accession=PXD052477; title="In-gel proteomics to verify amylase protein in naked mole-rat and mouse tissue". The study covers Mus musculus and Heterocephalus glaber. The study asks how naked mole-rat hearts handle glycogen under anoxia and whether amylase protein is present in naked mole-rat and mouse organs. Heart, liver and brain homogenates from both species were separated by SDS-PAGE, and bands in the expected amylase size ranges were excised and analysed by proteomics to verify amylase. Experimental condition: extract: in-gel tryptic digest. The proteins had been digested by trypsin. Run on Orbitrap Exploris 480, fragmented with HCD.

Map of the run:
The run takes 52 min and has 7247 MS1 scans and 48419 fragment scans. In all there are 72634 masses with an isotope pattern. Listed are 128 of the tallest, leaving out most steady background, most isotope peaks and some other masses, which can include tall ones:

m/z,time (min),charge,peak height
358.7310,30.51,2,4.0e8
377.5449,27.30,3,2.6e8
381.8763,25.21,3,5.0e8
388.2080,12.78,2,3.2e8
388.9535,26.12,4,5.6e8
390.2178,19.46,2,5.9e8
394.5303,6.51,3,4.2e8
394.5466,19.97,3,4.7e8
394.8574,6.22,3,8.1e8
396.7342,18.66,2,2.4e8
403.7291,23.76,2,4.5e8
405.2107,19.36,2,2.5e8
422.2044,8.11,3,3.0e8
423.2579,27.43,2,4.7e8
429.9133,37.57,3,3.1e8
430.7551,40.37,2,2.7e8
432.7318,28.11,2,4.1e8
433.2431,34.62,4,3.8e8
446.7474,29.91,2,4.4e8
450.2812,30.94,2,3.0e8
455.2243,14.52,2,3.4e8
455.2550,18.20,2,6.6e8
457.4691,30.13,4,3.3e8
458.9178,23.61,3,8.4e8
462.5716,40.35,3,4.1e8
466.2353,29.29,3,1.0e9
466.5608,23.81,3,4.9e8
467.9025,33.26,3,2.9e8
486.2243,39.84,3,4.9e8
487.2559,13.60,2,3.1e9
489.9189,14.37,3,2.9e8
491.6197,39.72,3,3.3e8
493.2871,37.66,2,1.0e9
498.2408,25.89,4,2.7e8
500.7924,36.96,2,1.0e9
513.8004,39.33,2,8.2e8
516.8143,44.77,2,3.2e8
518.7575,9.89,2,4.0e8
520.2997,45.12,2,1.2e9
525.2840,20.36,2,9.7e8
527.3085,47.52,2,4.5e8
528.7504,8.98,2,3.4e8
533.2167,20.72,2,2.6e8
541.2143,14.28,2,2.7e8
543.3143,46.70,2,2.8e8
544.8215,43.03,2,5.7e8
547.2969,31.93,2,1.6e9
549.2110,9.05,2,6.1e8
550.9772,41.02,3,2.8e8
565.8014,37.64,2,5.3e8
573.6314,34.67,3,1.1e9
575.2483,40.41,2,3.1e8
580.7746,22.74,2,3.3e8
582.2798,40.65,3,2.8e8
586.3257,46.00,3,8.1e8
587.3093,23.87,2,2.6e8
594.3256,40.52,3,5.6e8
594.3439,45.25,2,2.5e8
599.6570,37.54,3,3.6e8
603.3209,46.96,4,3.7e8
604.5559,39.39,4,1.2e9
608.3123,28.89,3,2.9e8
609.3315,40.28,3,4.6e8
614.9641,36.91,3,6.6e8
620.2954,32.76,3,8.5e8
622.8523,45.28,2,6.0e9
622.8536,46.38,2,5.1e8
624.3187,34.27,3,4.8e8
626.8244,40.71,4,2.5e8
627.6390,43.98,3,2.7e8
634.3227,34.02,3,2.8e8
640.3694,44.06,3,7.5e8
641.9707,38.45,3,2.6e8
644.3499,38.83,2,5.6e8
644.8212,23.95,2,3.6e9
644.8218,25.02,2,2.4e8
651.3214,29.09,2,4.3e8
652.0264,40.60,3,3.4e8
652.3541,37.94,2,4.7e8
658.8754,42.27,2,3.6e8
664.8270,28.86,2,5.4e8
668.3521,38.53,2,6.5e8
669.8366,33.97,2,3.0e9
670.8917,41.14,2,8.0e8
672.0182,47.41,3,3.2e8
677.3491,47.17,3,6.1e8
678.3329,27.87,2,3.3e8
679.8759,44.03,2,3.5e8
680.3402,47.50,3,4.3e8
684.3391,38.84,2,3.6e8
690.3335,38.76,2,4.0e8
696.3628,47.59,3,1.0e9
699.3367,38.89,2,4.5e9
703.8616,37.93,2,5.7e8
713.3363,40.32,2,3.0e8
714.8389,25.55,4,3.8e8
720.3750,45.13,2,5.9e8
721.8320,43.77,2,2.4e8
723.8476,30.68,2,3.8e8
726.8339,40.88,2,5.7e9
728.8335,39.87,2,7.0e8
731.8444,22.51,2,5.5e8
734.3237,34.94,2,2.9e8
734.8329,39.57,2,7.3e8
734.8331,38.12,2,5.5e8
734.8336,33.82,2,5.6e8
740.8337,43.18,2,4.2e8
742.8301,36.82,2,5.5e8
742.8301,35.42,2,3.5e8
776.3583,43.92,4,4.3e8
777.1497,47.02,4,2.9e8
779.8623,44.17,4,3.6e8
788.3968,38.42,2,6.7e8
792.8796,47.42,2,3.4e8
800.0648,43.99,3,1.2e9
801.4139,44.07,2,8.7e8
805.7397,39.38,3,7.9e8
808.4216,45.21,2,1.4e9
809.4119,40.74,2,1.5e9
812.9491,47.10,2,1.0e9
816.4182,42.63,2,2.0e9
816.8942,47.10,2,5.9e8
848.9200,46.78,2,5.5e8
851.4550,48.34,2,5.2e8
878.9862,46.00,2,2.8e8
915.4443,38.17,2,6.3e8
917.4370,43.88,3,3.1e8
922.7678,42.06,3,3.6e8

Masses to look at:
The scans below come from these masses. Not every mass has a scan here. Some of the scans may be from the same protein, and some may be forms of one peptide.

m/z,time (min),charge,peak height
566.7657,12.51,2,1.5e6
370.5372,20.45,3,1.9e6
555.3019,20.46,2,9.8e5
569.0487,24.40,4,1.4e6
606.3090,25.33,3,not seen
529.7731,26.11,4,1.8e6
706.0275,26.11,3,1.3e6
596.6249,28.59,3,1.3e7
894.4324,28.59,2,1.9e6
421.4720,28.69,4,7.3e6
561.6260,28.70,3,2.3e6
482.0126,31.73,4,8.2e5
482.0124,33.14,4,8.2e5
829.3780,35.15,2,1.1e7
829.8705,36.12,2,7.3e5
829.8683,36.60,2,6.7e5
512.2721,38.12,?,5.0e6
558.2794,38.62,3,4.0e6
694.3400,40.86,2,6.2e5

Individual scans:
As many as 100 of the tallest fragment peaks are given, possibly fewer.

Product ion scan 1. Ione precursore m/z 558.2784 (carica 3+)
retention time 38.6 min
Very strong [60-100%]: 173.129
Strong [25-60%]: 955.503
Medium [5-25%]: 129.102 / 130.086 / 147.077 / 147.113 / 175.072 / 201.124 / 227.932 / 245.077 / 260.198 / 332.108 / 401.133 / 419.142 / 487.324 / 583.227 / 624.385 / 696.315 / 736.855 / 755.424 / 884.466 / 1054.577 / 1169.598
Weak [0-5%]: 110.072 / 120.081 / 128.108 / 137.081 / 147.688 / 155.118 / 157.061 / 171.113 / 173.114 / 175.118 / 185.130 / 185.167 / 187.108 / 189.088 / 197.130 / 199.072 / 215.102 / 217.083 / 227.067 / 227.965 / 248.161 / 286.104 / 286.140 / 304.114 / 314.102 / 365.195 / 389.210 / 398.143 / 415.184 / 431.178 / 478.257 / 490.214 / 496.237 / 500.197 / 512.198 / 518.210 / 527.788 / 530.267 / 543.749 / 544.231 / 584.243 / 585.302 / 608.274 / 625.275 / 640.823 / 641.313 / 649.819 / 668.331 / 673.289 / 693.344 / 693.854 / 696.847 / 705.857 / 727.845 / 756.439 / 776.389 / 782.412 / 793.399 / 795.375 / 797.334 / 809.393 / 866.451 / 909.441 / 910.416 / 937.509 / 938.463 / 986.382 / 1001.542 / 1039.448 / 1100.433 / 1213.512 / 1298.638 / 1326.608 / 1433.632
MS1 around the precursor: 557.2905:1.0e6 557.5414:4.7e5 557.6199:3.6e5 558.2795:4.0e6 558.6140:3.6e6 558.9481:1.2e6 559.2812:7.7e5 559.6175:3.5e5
Peptide matches:
* TVSSEDVAEMHNILK (prob. 0.99)
Protein: Phosphatidylinositol 5-phosphate 4-kinase type-2 beta (Pip4k2b, Q80XI4, Mus musculus)
Explained peaks: 173.129 -> a(2)+, 955.503 -> y(8)+, 419.142 -> internal-SSED, 201.124 -> b(2)+, 884.466 -> y(7)+, 129.102 -> y(1)-H2O+, 755.424 -> y(6)+, 175.072 -> internal-SS, 624.385 -> y(5)+, 147.113 -> y(1)+, 1054.577 -> y(9)+, 1169.598 -> y(10)+, 487.324 -> y(4)+, 736.855 -> y(13)++, 245.077 -> internal-ED, 260.198 -> y(2)+, 332.108 -> internal-SED, 130.086 -> y(1)-NH3+, 147.077 -> internal-SS-CO, 286.104 -> internal-SSE-H2O, 478.257 -> y(8)++, 187.108 -> internal-VS, 110.072 -> imm. H, 649.819 -> y(11)++, 1298.638 -> y(11)+, 157.061 -> internal-SS-H2O, 217.083 -> internal-SE, 199.072 -> internal-SE-H2O, 527.788 -> y(9)++, 641.313 -> y(11)-NH3++, 585.302 -> y(10)++, 215.102 -> internal-DV, 640.823 -> y(11)-H2O++, 693.344 -> y(12)++, 304.114 -> internal-SSE, 866.451 -> y(7)-H2O+, 496.237 -> internal-MHNI, 727.845 -> y(13)-H2O++, 189.088 -> internal-SE-CO, 938.463 -> y(8)-NH3+, 171.113 -> internal-VA, 365.195 -> internal-HNI, 431.178 -> internal-SEDV, 227.067 -> internal-ED-H2O, 286.140 -> internal-DVA, 415.184 -> internal-EDVA

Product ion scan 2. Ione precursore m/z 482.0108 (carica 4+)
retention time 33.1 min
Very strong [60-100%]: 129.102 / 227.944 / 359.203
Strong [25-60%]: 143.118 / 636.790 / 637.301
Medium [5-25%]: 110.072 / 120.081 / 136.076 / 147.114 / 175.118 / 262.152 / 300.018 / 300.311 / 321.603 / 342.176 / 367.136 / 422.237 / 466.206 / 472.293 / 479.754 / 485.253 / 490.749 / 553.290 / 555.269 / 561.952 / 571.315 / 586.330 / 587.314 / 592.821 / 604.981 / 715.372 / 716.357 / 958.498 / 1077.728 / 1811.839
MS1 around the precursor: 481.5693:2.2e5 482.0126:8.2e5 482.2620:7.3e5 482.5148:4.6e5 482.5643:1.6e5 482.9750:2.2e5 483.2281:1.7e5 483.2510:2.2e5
Peptide matches:
* IKVDNHLFN[Deamidated]KENLPSR (prob. 0.90)
* IKVDNHLFNKEN[Deamidated]LPSR (prob. 0.05)
Protein: Phosphatidylinositol 5-phosphate 4-kinase type-2 beta (Pip4k2b, Q80XI4, Mus musculus)
Explained peaks, assuming the first: 359.203 -> y(3)+, 715.372 -> y(6)+, 175.118 -> y(1)+, 586.330 -> y(5)+, 561.952 -> y(14)+++, 472.293 -> y(4)+, 422.237 -> y(7)++, 110.072 -> imm. H, 553.290 -> y(9)++, 120.081 -> imm. F, 958.498 -> y(8)+, 479.754 -> y(8)++, 485.253 -> b(12)+++, 262.152 -> y(2)+, 367.136 -> internal-DNH, 466.206 -> internal-VDNH, 342.176 -> y(3)-NH3+

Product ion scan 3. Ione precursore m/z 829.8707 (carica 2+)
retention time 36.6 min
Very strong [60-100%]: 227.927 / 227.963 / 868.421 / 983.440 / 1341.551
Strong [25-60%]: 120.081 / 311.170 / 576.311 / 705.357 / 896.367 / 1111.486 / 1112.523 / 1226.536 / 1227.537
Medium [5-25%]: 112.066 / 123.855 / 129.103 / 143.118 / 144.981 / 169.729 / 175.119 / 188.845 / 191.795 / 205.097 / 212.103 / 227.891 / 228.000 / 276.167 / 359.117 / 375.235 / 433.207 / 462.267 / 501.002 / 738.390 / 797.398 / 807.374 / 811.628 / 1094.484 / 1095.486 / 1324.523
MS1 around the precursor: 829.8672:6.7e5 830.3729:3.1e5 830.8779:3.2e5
Peptide matches:
* FGIDDQDYQ[Deamidated]NSVTR (prob. 0.95)
Protein: Phosphatidylinositol 5-phosphate 4-kinase type-2 beta (Pip4k2b, Q80XI4, Mus musculus)
Explained peaks: 1341.551 -> y(11)+, 983.440 -> y(8)+, 868.421 -> y(7)+, 1111.486 -> y(9)+, 705.357 -> y(6)+, 120.081 -> imm. F, 1227.537 -> y(10)+ iso1, 576.311 -> y(5)+, 1226.536 -> y(10)+, 1095.486 -> y(9)-NH3+ iso1, 1094.484 -> y(9)-NH3+, 433.207 -> b(4)+, 205.097 -> b(2)+, 1324.523 -> y(11)-NH3+, 175.119 -> y(1)+, 276.167 -> y(2)+, 375.235 -> y(3)+, 462.267 -> y(4)+

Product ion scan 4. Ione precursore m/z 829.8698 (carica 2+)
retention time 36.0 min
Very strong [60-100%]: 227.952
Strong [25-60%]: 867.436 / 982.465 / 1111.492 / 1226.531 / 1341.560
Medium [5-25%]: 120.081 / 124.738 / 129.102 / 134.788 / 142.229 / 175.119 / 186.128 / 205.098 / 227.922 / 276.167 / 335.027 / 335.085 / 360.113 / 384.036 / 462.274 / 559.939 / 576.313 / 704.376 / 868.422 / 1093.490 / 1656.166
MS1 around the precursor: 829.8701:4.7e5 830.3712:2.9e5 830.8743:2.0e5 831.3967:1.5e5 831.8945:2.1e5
The same precursor as scan 3. A modification may sit on another residue here, which would move the fragments between the two sites. Shared peaks include scan 3's b(2)+, y(1)+, y(2)+, y(4)+, y(5)+, y(10)+ and y(11)+.
Peptide matches:
* FGIDDQ[Deamidated]DYQNSVTR (prob. 0.99)
Protein: Phosphatidylinositol 5-phosphate 4-kinase type-2 beta (Pip4k2b, Q80XI4, Mus musculus)
Explained peaks: 1341.560 -> y(11)+, 1226.531 -> y(10)+, 982.465 -> y(8)+, 867.436 -> y(7)+, 704.376 -> y(6)+, 120.081 -> imm. F, 576.313 -> y(5)+, 205.098 -> b(2)+, 276.167 -> y(2)+, 462.274 -> y(4)+, 175.119 -> y(1)+, 1093.490 -> y(9)-H2O+

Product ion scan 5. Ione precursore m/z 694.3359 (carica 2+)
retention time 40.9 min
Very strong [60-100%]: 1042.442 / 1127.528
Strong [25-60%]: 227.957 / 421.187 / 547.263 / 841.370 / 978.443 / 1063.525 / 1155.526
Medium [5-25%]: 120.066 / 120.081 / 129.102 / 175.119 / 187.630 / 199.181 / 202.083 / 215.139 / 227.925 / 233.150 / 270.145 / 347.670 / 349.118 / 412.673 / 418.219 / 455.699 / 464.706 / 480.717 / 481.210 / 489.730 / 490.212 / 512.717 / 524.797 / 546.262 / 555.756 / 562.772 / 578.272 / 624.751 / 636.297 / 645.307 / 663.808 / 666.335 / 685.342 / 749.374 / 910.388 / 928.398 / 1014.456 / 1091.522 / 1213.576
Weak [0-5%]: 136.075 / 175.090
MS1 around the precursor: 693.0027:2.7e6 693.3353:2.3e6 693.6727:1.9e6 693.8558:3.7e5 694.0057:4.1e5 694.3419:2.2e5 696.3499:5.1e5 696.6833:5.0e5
Peptide matches:
* RFNEFM[Oxidation]SNILT (prob. 0.99)
Protein: Phosphatidylinositol 5-phosphate 4-kinase type-2 beta (Pip4k2b, Q80XI4, Mus musculus)
Explained peaks: 1042.442 -> b(8)+, 1127.528 -> a(9)+, 841.370 -> b(6)+, 1155.526 -> b(9)+, 547.263 -> b(4)+, 421.187 -> b(6)++, 978.443 -> b(8)-CH4SO+, 215.139 -> y(2)-H2O+, 120.081 -> imm. F, 233.150 -> y(2)+, 578.272 -> b(9)++, 1091.522 -> b(9)-CH4SO+, 347.670 -> b(5)++, 928.398 -> b(7)+, 512.717 -> b(8)-H2O++, 202.083 -> internal-SN, 910.388 -> b(7)-H2O+, 418.219 -> b(3)+, 349.118 -> internal-M[Oxidation]SN, 455.699 -> b(7)-H2O++, 464.706 -> b(7)++, 412.673 -> b(6)-NH3++, 120.066 -> y(1)+

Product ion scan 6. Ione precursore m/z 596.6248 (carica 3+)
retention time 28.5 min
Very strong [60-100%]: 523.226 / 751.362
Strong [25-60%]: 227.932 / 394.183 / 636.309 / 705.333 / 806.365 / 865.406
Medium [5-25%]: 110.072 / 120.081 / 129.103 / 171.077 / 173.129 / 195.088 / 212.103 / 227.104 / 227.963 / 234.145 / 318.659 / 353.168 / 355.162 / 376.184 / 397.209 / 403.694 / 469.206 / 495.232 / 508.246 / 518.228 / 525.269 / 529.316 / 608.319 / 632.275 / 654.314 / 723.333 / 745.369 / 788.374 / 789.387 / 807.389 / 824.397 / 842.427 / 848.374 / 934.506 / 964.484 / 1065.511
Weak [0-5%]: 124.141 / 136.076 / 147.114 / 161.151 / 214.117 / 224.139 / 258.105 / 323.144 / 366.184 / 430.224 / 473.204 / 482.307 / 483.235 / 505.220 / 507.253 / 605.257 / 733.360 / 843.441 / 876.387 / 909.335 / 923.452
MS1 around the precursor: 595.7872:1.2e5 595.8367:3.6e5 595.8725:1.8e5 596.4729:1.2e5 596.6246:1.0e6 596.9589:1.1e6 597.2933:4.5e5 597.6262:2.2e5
Peptide matches:
* HGAGAEISTVNPEQYSK (prob. 0.99)
Protein: Phosphatidylinositol 5-phosphate 4-kinase type-2 beta (Pip4k2b, Q80XI4, Mus musculus) (or a close relative)
Explained peaks: 523.226 -> b(6)+, 751.362 -> y(6)+, 865.406 -> y(7)+, 636.309 -> b(7)+, 806.365 -> b(9)-H2O+, 705.333 -> b(8)-H2O+, 394.183 -> b(5)+, 376.184 -> y(6)++, 353.168 -> b(8)-H2O++, 824.397 -> b(9)+, 129.103 -> y(1)-H2O+, 355.162 -> internal-PEQ, 964.484 -> y(8)+, 608.319 -> a(7)+, 788.374 -> y(15)-H2O++, 397.209 -> y(3)+, 723.333 -> b(8)+, 525.269 -> y(4)+, 318.659 -> b(7)++, 469.206 -> internal-NPEQ, 495.232 -> a(6)+, 654.314 -> y(5)+, 508.246 -> y(4)-NH3+, 518.228 -> internal-PEQY, 403.694 -> b(9)-H2O++, 234.145 -> y(2)+, 848.374 -> y(7)-NH3+, 110.072 -> imm. H, 212.103 -> internal-NP, 1065.511 -> y(9)+, 227.104 -> internal-PE, 195.088 -> b(2)+, 323.144 -> b(4)+, 147.114 -> y(1)+, 733.360 -> y(13)++, 136.076 -> imm. Y, 923.452 -> b(10)+, 214.117 -> internal-VN, 605.257 -> internal-PEQYS, 505.220 -> b(6)-H2O+, 507.253 -> y(4)-H2O+

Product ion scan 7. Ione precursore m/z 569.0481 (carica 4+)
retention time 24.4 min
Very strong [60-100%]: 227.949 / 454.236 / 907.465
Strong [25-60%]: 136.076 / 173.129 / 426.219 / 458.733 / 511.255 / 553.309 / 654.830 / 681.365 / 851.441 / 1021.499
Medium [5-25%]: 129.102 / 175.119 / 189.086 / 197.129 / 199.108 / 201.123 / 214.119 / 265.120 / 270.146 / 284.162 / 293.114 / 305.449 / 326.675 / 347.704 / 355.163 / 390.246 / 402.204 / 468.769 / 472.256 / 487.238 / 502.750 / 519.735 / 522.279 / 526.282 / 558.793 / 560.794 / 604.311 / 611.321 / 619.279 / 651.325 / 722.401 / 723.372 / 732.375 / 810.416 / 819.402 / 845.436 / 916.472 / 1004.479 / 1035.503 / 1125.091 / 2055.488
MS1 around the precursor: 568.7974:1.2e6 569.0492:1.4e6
Peptide matches:
* TVKHGAGAEISTVNPEQYSKR with an M+1 precursor (prob. 0.99)
Protein: Phosphatidylinositol 5-phosphate 4-kinase type-2 beta (Pip4k2b, Q80XI4, Mus musculus) (or a close relative)
Explained peaks: 907.465 -> y(7)+, 454.236 -> y(7)++, 173.129 -> a(2)+, 1021.499 -> y(8)+, 511.255 -> y(8)++, 681.365 -> y(5)+, 426.219 -> b(9)++, 851.441 -> b(9)+, 136.076 -> imm. Y, 654.830 -> y(11)++, 553.309 -> y(4)+, 201.123 -> b(2)+, 722.401 -> b(8)+, 810.416 -> y(6)+, 611.321 -> y(10)++, 214.119 -> internal-VN, 175.119 -> y(1)+, 1004.479 -> y(8)-NH3+, 502.750 -> y(8)-NH3++, 390.246 -> y(3)+, 560.794 -> y(9)++, 526.282 -> b(11)++, 189.086 -> internal-ST, 723.372 -> b(15)-NH3++, 355.163 -> internal-PEQ

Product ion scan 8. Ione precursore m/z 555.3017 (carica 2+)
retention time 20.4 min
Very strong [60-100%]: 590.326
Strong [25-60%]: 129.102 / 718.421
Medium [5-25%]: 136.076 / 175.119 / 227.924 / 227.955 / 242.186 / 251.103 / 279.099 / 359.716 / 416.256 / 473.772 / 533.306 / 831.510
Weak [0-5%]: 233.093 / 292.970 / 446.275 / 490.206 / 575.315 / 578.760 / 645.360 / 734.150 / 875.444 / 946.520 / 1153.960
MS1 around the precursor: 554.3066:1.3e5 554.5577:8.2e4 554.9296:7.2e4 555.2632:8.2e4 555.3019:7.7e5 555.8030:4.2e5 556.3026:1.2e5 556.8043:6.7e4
Peptide matches:
* YDLKGSTVAR (prob. 0.99)
Protein: Phosphatidylinositol 5-phosphate 4-kinase type-2 beta (Pip4k2b, Q80XI4, Mus musculus) (or a close relative)
Explained peaks: 590.326 -> y(6)+, 718.421 -> y(7)+, 279.099 -> b(2)+, 359.716 -> y(7)++, 416.256 -> y(8)++, 831.510 -> y(8)+, 136.076 -> imm. Y, 533.306 -> y(5)+, 175.119 -> y(1)+, 242.186 -> internal-LK, 473.772 -> y(9)++, 251.103 -> a(2)+, 946.520 -> y(9)+, 446.275 -> y(4)+

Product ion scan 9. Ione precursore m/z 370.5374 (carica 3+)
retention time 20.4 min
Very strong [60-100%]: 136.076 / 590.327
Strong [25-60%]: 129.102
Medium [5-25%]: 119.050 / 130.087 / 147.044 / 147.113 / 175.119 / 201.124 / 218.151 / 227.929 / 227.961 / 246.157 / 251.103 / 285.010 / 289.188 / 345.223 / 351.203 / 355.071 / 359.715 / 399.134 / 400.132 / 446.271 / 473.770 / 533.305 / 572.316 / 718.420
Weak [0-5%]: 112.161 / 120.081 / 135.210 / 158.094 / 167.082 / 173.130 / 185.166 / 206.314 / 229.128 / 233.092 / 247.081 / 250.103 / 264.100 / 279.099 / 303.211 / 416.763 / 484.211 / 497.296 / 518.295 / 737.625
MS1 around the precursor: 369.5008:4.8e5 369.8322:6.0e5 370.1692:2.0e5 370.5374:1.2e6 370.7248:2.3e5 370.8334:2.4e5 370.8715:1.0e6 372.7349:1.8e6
The same neutral mass as scan 8, in a different charge state and at about the same time. Recurring here: that scan's b(2)+, y(1)+, y(4)+, y(5)+, y(6)+, y(7)+, y(7)++ and y(9)++.
Peptide matches:
* YDLKGSTVAR (prob. 0.99)
Protein: Phosphatidylinositol 5-phosphate 4-kinase type-2 beta (Pip4k2b, Q80XI4, Mus musculus) (or a close relative)
Explained peaks: 136.076 -> imm. Y, 590.327 -> y(6)+, 359.715 -> y(7)++, 718.420 -> y(7)+, 201.124 -> internal-TV, 246.157 -> y(2)+, 345.223 -> y(3)+, 175.119 -> y(1)+, 446.271 -> y(4)+, 473.770 -> y(9)++, 533.305 -> y(5)+, 251.103 -> a(2)+, 351.203 -> y(7)-NH3++, 572.316 -> y(6)-H2O+, 279.099 -> b(2)+, 173.130 -> internal-TV-CO, 229.128 -> y(2)-NH3+, 158.094 -> y(1)-NH3+

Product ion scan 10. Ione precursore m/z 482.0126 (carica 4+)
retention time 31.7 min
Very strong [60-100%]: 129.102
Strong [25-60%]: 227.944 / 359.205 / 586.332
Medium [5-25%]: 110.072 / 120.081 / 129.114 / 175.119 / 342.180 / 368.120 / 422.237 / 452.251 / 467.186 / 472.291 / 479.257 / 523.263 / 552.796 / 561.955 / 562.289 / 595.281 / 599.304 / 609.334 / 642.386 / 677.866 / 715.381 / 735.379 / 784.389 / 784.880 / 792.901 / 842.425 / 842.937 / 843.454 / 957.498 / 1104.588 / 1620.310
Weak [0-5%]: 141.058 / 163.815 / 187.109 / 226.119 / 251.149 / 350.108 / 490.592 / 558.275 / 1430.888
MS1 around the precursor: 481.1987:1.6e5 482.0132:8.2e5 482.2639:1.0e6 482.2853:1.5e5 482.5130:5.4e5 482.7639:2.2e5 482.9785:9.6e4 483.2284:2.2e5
Same precursor as scan 2. A modification may sit on another residue here, which would move the fragments between the two sites. The peaks in common include that scan's y(1)+, y(3)+, y(4)+, y(5)+, y(6)+, y(7)++ and y(14)+++.
Peptide matches:
* IKVDN[Deamidated]HLFNKENLPSR (prob. 0.98)
Protein: Phosphatidylinositol 5-phosphate 4-kinase type-2 beta (Pip4k2b, Q80XI4, Mus musculus)
Explained peaks: 359.205 -> y(3)+, 586.332 -> y(5)+, 715.381 -> y(6)+, 609.334 -> y(10)++, 472.291 -> y(4)+, 792.901 -> y(13)++, 735.379 -> y(12)++, 552.796 -> y(9)++, 110.072 -> imm. H, 120.081 -> imm. F, 677.866 -> y(11)++, 342.180 -> y(3)-NH3+, 452.251 -> y(11)+++, 479.257 -> y(8)++, 1104.588 -> y(9)+, 562.289 -> y(14)+++ iso1, 467.186 -> internal-VDN[Deamidated]H, 957.498 -> y(8)+, 843.454 -> y(7)+, 175.119 -> y(1)+, 784.389 -> y(13)-NH3++, 561.955 -> y(14)+++, 129.114 -> imm. R, 368.120 -> internal-DN[Deamidated]H, 842.425 -> y(14)++, 422.237 -> y(7)++, 490.592 -> y(12)+++, 251.149 -> internal-HL

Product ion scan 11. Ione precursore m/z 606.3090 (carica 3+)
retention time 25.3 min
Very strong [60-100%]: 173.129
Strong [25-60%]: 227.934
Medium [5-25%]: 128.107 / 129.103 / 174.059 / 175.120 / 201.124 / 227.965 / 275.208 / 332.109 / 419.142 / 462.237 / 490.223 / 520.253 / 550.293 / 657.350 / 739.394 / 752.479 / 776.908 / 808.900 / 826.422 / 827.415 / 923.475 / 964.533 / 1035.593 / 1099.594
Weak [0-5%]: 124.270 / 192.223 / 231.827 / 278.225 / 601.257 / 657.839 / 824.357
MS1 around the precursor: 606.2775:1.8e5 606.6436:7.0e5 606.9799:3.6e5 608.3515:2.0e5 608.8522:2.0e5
Against scan 1, the neutral mass is about 144.09 Da heavier. Recurring here: scan 1's b(2)+. Shifted by that mass, divided by the ion's charge: scan 1's y(8)+ to 1099.594 (y(9)+ here), y(10)++ to 657.350 (y(11)++ here), y(13)++ to 808.900 (y(14)++ here).
Peptide matches:
* TVSSEDVAEM[Oxidation]HNILKK (prob. 0.90)
Protein: Phosphatidylinositol 5-phosphate 4-kinase type-2 beta (Pip4k2b, Q80XI4, Mus musculus)
Explained peaks: 173.129 -> a(2)+, 808.900 -> y(14)++, 201.124 -> b(2)+, 129.103 -> y(1)-H2O+, 776.908 -> y(14)-CH4SO++, 419.142 -> internal-SSED, 1099.594 -> y(9)+, 1035.593 -> y(9)-CH4SO+, 657.350 -> y(11)++, 275.208 -> y(2)+, 332.109 -> internal-SED, 752.479 -> y(6)+

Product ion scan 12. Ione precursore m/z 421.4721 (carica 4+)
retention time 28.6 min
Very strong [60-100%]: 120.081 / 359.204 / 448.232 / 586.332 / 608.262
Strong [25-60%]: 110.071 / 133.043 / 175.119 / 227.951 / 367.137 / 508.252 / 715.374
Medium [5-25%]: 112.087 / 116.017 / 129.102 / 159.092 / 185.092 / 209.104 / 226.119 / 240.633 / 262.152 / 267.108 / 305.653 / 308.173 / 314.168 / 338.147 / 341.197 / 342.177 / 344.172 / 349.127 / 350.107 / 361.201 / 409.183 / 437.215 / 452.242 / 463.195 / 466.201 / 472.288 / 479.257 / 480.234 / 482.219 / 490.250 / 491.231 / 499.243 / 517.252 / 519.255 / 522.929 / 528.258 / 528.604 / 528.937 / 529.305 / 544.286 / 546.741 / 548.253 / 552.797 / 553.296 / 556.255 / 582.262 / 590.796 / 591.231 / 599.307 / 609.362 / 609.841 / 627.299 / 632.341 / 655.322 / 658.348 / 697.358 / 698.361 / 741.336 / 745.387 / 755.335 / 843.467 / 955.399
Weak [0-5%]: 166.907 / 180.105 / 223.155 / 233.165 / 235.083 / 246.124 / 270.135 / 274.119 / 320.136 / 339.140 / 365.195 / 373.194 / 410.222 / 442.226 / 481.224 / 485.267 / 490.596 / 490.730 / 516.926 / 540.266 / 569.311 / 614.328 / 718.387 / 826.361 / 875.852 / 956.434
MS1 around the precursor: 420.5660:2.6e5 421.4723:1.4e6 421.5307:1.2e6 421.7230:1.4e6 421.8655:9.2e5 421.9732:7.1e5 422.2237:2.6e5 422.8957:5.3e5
Relative to scan 2, this peptide measures about 242.15 Da lighter. Shared peaks include scan 2's y(1)+, y(2)+, y(3)+, y(4)+, y(5)+ and y(6)+.
Peptide matches:
* VDNHLFNKENLPSR (prob. 0.99)
Protein: Phosphatidylinositol 5-phosphate 4-kinase type-2 beta (Pip4k2b, Q80XI4, Mus musculus)
Explained peaks: 359.204 -> y(3)+, 120.081 -> imm. F, 586.332 -> y(5)+, 175.119 -> y(1)+, 110.071 -> imm. H, 715.374 -> y(6)+, 367.137 -> internal-DNH, 472.288 -> y(4)+, 452.242 -> y(11)+++, 342.177 -> y(3)-NH3+, 528.937 -> y(13)+++ iso1, 262.152 -> y(2)+, 553.296 -> y(9)++ iso1, 552.797 -> y(9)++, 843.467 -> y(7)+, 528.604 -> y(13)+++, 479.257 -> y(8)++, 341.197 -> y(3)-H2O+, 544.286 -> y(9)-NH3++, 519.255 -> internal-FNKE, 112.087 -> imm. R-NH3, 466.201 -> b(4)+, 697.358 -> y(6)-H2O+, 569.311 -> y(5)-NH3+, 540.266 -> b(9)-H2O++, 180.105 -> y(3)++, 365.195 -> internal-NHL, 442.226 -> b(11)+++
Probably co-isolated: VAHEAFC[Carbamidomethyl]SWR (3+), giving 308.173 -> b(3)+, 361.201 -> y(2)+, 437.215 -> b(4)+, 448.232 -> y(3)+, 508.252 -> b(5)+, 608.262 -> y(4)+, 655.322 -> b(6)+, 826.361 -> y(6)+

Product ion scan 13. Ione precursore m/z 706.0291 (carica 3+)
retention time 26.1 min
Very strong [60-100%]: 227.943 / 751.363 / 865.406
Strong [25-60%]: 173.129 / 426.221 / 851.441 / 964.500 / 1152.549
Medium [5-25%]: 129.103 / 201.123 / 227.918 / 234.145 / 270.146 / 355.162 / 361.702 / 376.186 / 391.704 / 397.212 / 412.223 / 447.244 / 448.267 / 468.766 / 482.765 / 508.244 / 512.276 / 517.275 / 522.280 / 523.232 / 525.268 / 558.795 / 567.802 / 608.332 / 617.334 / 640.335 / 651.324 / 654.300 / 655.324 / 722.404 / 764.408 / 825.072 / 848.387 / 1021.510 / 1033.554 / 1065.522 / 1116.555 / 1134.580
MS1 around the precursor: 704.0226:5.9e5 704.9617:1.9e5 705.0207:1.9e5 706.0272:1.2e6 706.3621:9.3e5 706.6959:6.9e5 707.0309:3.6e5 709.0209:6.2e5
Compared with scan 6, this peptide measures about 328.21 Da heavier. Shared peaks include scan 6's y(2)+, y(3)+, y(4)+, y(6)+, y(6)++, y(7)+ and y(9)+. Moved by the same mass, divided by the ion's charge: that scan's b(5)+ to 722.404 (b(8)+ here), b(6)+ to 851.441 (b(9)+ here), b(7)++ to 482.765 (b(10)++ here).
Peptide matches:
* TVKHGAGAEISTVNPEQYSK (prob. 0.99)
Protein: Phosphatidylinositol 5-phosphate 4-kinase type-2 beta (Pip4k2b, Q80XI4, Mus musculus) (or a close relative)
Explained peaks: 751.363 -> y(6)+, 865.406 -> y(7)+, 851.441 -> b(9)+, 426.221 -> b(9)++, 173.129 -> a(2)+, 1152.549 -> y(10)+, 482.765 -> b(10)++, 201.123 -> b(2)+, 355.162 -> internal-PEQ, 376.186 -> y(6)++, 1065.522 -> y(9)+, 848.387 -> y(7)-NH3+, 397.212 -> y(3)+, 525.268 -> y(4)+, 567.802 -> b(12)-H2O++, 517.275 -> b(11)-H2O++, 129.103 -> y(1)-H2O+, 1134.580 -> b(12)-H2O+, 234.145 -> y(2)+, 722.404 -> b(8)+, 508.244 -> y(4)-NH3+, 448.267 -> b(4)-H2O+, 1033.554 -> b(11)-H2O+, 361.702 -> b(8)++, 412.223 -> internal-TVNP, 617.334 -> b(13)-H2O++

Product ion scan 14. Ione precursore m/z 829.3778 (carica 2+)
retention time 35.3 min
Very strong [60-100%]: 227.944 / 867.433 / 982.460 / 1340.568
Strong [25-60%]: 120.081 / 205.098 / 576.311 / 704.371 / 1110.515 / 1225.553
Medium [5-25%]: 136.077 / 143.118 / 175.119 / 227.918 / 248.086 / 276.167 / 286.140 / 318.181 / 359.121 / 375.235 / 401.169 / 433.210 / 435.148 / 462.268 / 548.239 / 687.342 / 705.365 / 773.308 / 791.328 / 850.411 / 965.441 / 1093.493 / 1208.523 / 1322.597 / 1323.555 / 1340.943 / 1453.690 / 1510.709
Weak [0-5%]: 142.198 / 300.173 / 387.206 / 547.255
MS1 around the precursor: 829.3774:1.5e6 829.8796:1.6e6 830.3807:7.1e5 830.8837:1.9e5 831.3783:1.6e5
Relative to scan 4, the neutral mass is about 0.98 Da lighter. Recurring here: scan 4's b(2)+, y(1)+, y(2)+, y(4)+, y(5)+, y(6)+, y(7)+ and y(8)+. Shifted by that mass: scan 4's y(10)+ to 1225.553, y(11)+ to 1340.568.
Peptide matches:
* FGIDDQDYQNSVTR (prob. 0.99)
Protein: Phosphatidylinositol 5-phosphate 4-kinase type-2 beta (Pip4k2b, Q80XI4, Mus musculus)
Explained peaks: 1340.568 -> y(11)+, 982.460 -> y(8)+, 867.433 -> y(7)+, 1225.553 -> y(10)+, 1110.515 -> y(9)+, 704.371 -> y(6)+, 576.311 -> y(5)+, 120.081 -> imm. F, 205.098 -> b(2)+, 462.268 -> y(4)+, 1093.493 -> y(9)-NH3+, 276.167 -> y(2)+, 433.210 -> b(4)+, 375.235 -> y(3)+, 1323.555 -> y(11)-NH3+, 175.119 -> y(1)+, 286.140 -> internal-GID, 850.411 -> y(7)-NH3+, 1208.523 -> y(10)-NH3+, 965.441 -> y(8)-NH3+, 359.121 -> internal-DDQ, 773.308 -> b(7)-H2O+, 401.169 -> internal-GIDD, 318.181 -> b(3)+, 791.328 -> b(7)+, 687.342 -> y(6)-NH3+, 136.077 -> imm. Y, 548.239 -> b(5)+, 300.173 -> b(3)-H2O+, 547.255 -> y(9)-NH3++

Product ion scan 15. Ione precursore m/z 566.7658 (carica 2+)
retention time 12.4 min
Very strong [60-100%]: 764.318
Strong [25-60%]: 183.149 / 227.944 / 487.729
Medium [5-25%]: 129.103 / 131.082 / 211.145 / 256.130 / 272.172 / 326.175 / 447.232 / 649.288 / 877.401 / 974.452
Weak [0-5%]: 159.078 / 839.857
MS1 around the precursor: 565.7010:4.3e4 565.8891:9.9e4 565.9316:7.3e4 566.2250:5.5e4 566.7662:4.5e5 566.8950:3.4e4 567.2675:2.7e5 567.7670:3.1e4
Peptide matches:
* SAPIN[Deamidated]SDSQGR (prob. 0.99)
Protein: Phosphatidylinositol 5-phosphate 4-kinase type-2 beta (Pip4k2b, Q80XI4, Mus musculus)
Explained peaks: 764.318 -> y(7)+, 487.729 -> y(9)++, 183.149 -> internal-PI-CO, 877.401 -> y(8)+, 649.288 -> y(6)+, 447.232 -> y(4)+, 211.145 -> internal-PI, 974.452 -> y(9)+, 131.082 -> a(2)+, 256.130 -> b(3)+, 159.078 -> b(2)+

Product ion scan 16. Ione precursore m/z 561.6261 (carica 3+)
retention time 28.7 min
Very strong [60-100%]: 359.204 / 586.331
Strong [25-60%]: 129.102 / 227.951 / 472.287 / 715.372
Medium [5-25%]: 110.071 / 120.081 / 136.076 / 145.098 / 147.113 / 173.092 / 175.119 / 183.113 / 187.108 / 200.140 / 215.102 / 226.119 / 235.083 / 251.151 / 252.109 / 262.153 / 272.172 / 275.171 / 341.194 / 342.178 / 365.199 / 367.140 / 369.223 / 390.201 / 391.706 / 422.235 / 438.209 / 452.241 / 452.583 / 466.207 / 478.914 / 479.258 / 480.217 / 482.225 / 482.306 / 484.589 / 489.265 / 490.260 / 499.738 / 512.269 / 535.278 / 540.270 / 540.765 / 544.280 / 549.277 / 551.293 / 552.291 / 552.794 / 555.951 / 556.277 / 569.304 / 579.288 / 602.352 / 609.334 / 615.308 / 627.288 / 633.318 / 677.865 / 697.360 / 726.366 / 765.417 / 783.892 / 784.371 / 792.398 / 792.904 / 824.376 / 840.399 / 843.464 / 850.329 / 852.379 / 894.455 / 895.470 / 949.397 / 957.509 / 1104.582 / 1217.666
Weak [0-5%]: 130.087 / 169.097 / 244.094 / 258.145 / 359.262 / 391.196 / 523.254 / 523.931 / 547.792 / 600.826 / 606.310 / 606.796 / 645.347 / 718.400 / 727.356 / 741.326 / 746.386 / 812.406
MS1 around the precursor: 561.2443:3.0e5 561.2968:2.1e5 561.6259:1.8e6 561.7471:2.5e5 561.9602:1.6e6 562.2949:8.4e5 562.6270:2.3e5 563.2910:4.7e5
Same neutral mass as scan 12, in a different charge state and at about the same time. Shared peaks include scan 12's y(2)+, y(3)+, y(4)+, y(5)+, y(6)+, y(7)+, y(8)++ and y(9)++.
Peptide matches:
* VDNHLFNKENLPSR (prob. 0.99)
Protein: Phosphatidylinositol 5-phosphate 4-kinase type-2 beta (Pip4k2b, Q80XI4, Mus musculus)
Explained peaks: 359.204 -> y(3)+, 586.331 -> y(5)+, 715.372 -> y(6)+, 472.287 -> y(4)+, 552.794 -> y(9)++, 110.071 -> imm. H, 175.119 -> y(1)+, 466.207 -> b(4)+, 438.209 -> a(4)+, 726.366 -> b(6)+, 1104.582 -> y(9)+, 342.178 -> y(3)-NH3+, 252.109 -> internal-NH, 792.904 -> y(13)++ iso1, 579.288 -> b(5)+, 957.509 -> y(8)+, 843.464 -> y(7)+, 479.258 -> y(8)++, 840.399 -> b(7)+, 551.293 -> a(5)+, 609.334 -> y(10)++, 792.398 -> y(13)++, 422.235 -> y(7)++, 187.108 -> a(2)+, 120.081 -> imm. F, 569.304 -> y(5)-NH3+, 677.865 -> y(11)++, 480.217 -> internal-DNHL, 490.260 -> y(12)+++, 215.102 -> b(2)+, 697.360 -> y(6)-H2O+, 251.151 -> internal-HL, 783.892 -> y(13)-NH3++, 262.153 -> y(2)+, 540.765 -> b(9)-NH3++, 549.277 -> b(9)++, 1217.666 -> y(10)+, 341.194 -> y(3)-H2O+, 544.280 -> y(9)-NH3++, 555.951 -> prec-NH3+++, 540.270 -> b(9)-H2O++, 600.826 -> y(10)-NH3++, 258.145 -> internal-KE, 244.094 -> internal-EN, 812.406 -> a(7)+
Probably co-isolated: QVEYLVNEK (2+), giving 147.113 -> y(1)+, 390.201 -> y(3)+, 489.265 -> y(4)+, 602.352 -> y(5)+, 765.417 -> y(6)+, 894.455 -> y(7)+

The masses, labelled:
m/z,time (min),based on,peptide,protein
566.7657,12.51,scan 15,SAPIN[Deamidated]SDSQGR,Pip4k2b
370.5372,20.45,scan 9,YDLKGSTVAR,Pip4k2b (or a close relative)
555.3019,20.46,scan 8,YDLKGSTVAR,Pip4k2b (or a close relative)
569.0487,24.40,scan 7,TVKHGAGAEISTVNPEQYSKR with an M+1 precursor,Pip4k2b (or a close relative)
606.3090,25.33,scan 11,TVSSEDVAEM[Oxidation]HNILKK,Pip4k2b
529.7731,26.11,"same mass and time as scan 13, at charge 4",TVKHGAGAEISTVNPEQYSK,Pip4k2b (or a close relative)
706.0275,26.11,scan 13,TVKHGAGAEISTVNPEQYSK,Pip4k2b (or a close relative)
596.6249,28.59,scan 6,HGAGAEISTVNPEQYSK,Pip4k2b (or a close relative)
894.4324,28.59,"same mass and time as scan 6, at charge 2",HGAGAEISTVNPEQYSK,Pip4k2b (or a close relative)
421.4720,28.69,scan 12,VDNHLFNKENLPSR,Pip4k2b
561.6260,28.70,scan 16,VDNHLFNKENLPSR,Pip4k2b
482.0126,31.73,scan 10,IKVDN[Deamidated]HLFNKENLPSR,Pip4k2b
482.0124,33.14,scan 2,IKVDNHLFN[Deamidated]KENLPSR (site uncertain),Pip4k2b
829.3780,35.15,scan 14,FGIDDQDYQNSVTR,Pip4k2b
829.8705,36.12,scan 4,FGIDDQ[Deamidated]DYQNSVTR,Pip4k2b
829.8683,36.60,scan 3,FGIDDQDYQ[Deamidated]NSVTR,Pip4k2b
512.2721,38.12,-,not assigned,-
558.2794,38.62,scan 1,TVSSEDVAEMHNILK,Pip4k2b
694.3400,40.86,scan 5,RFNEFM[Oxidation]SNILT,Pip4k2b

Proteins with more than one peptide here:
- Scans 1, 2, 3, 4, 5, 6, 7, 8, 9, 10, 11, 12, 13, 14, 15 and 16: 11 peptides of Phosphatidylinositol 5-phosphate 4-kinase type-2 beta (Pip4k2b, Q80XI4, Mus musculus). These scans cover residues 77-92, 110-134, 151-166, 215-224 and 386-416 of its 416 residues. 4 of the peptides could also come from a close relative.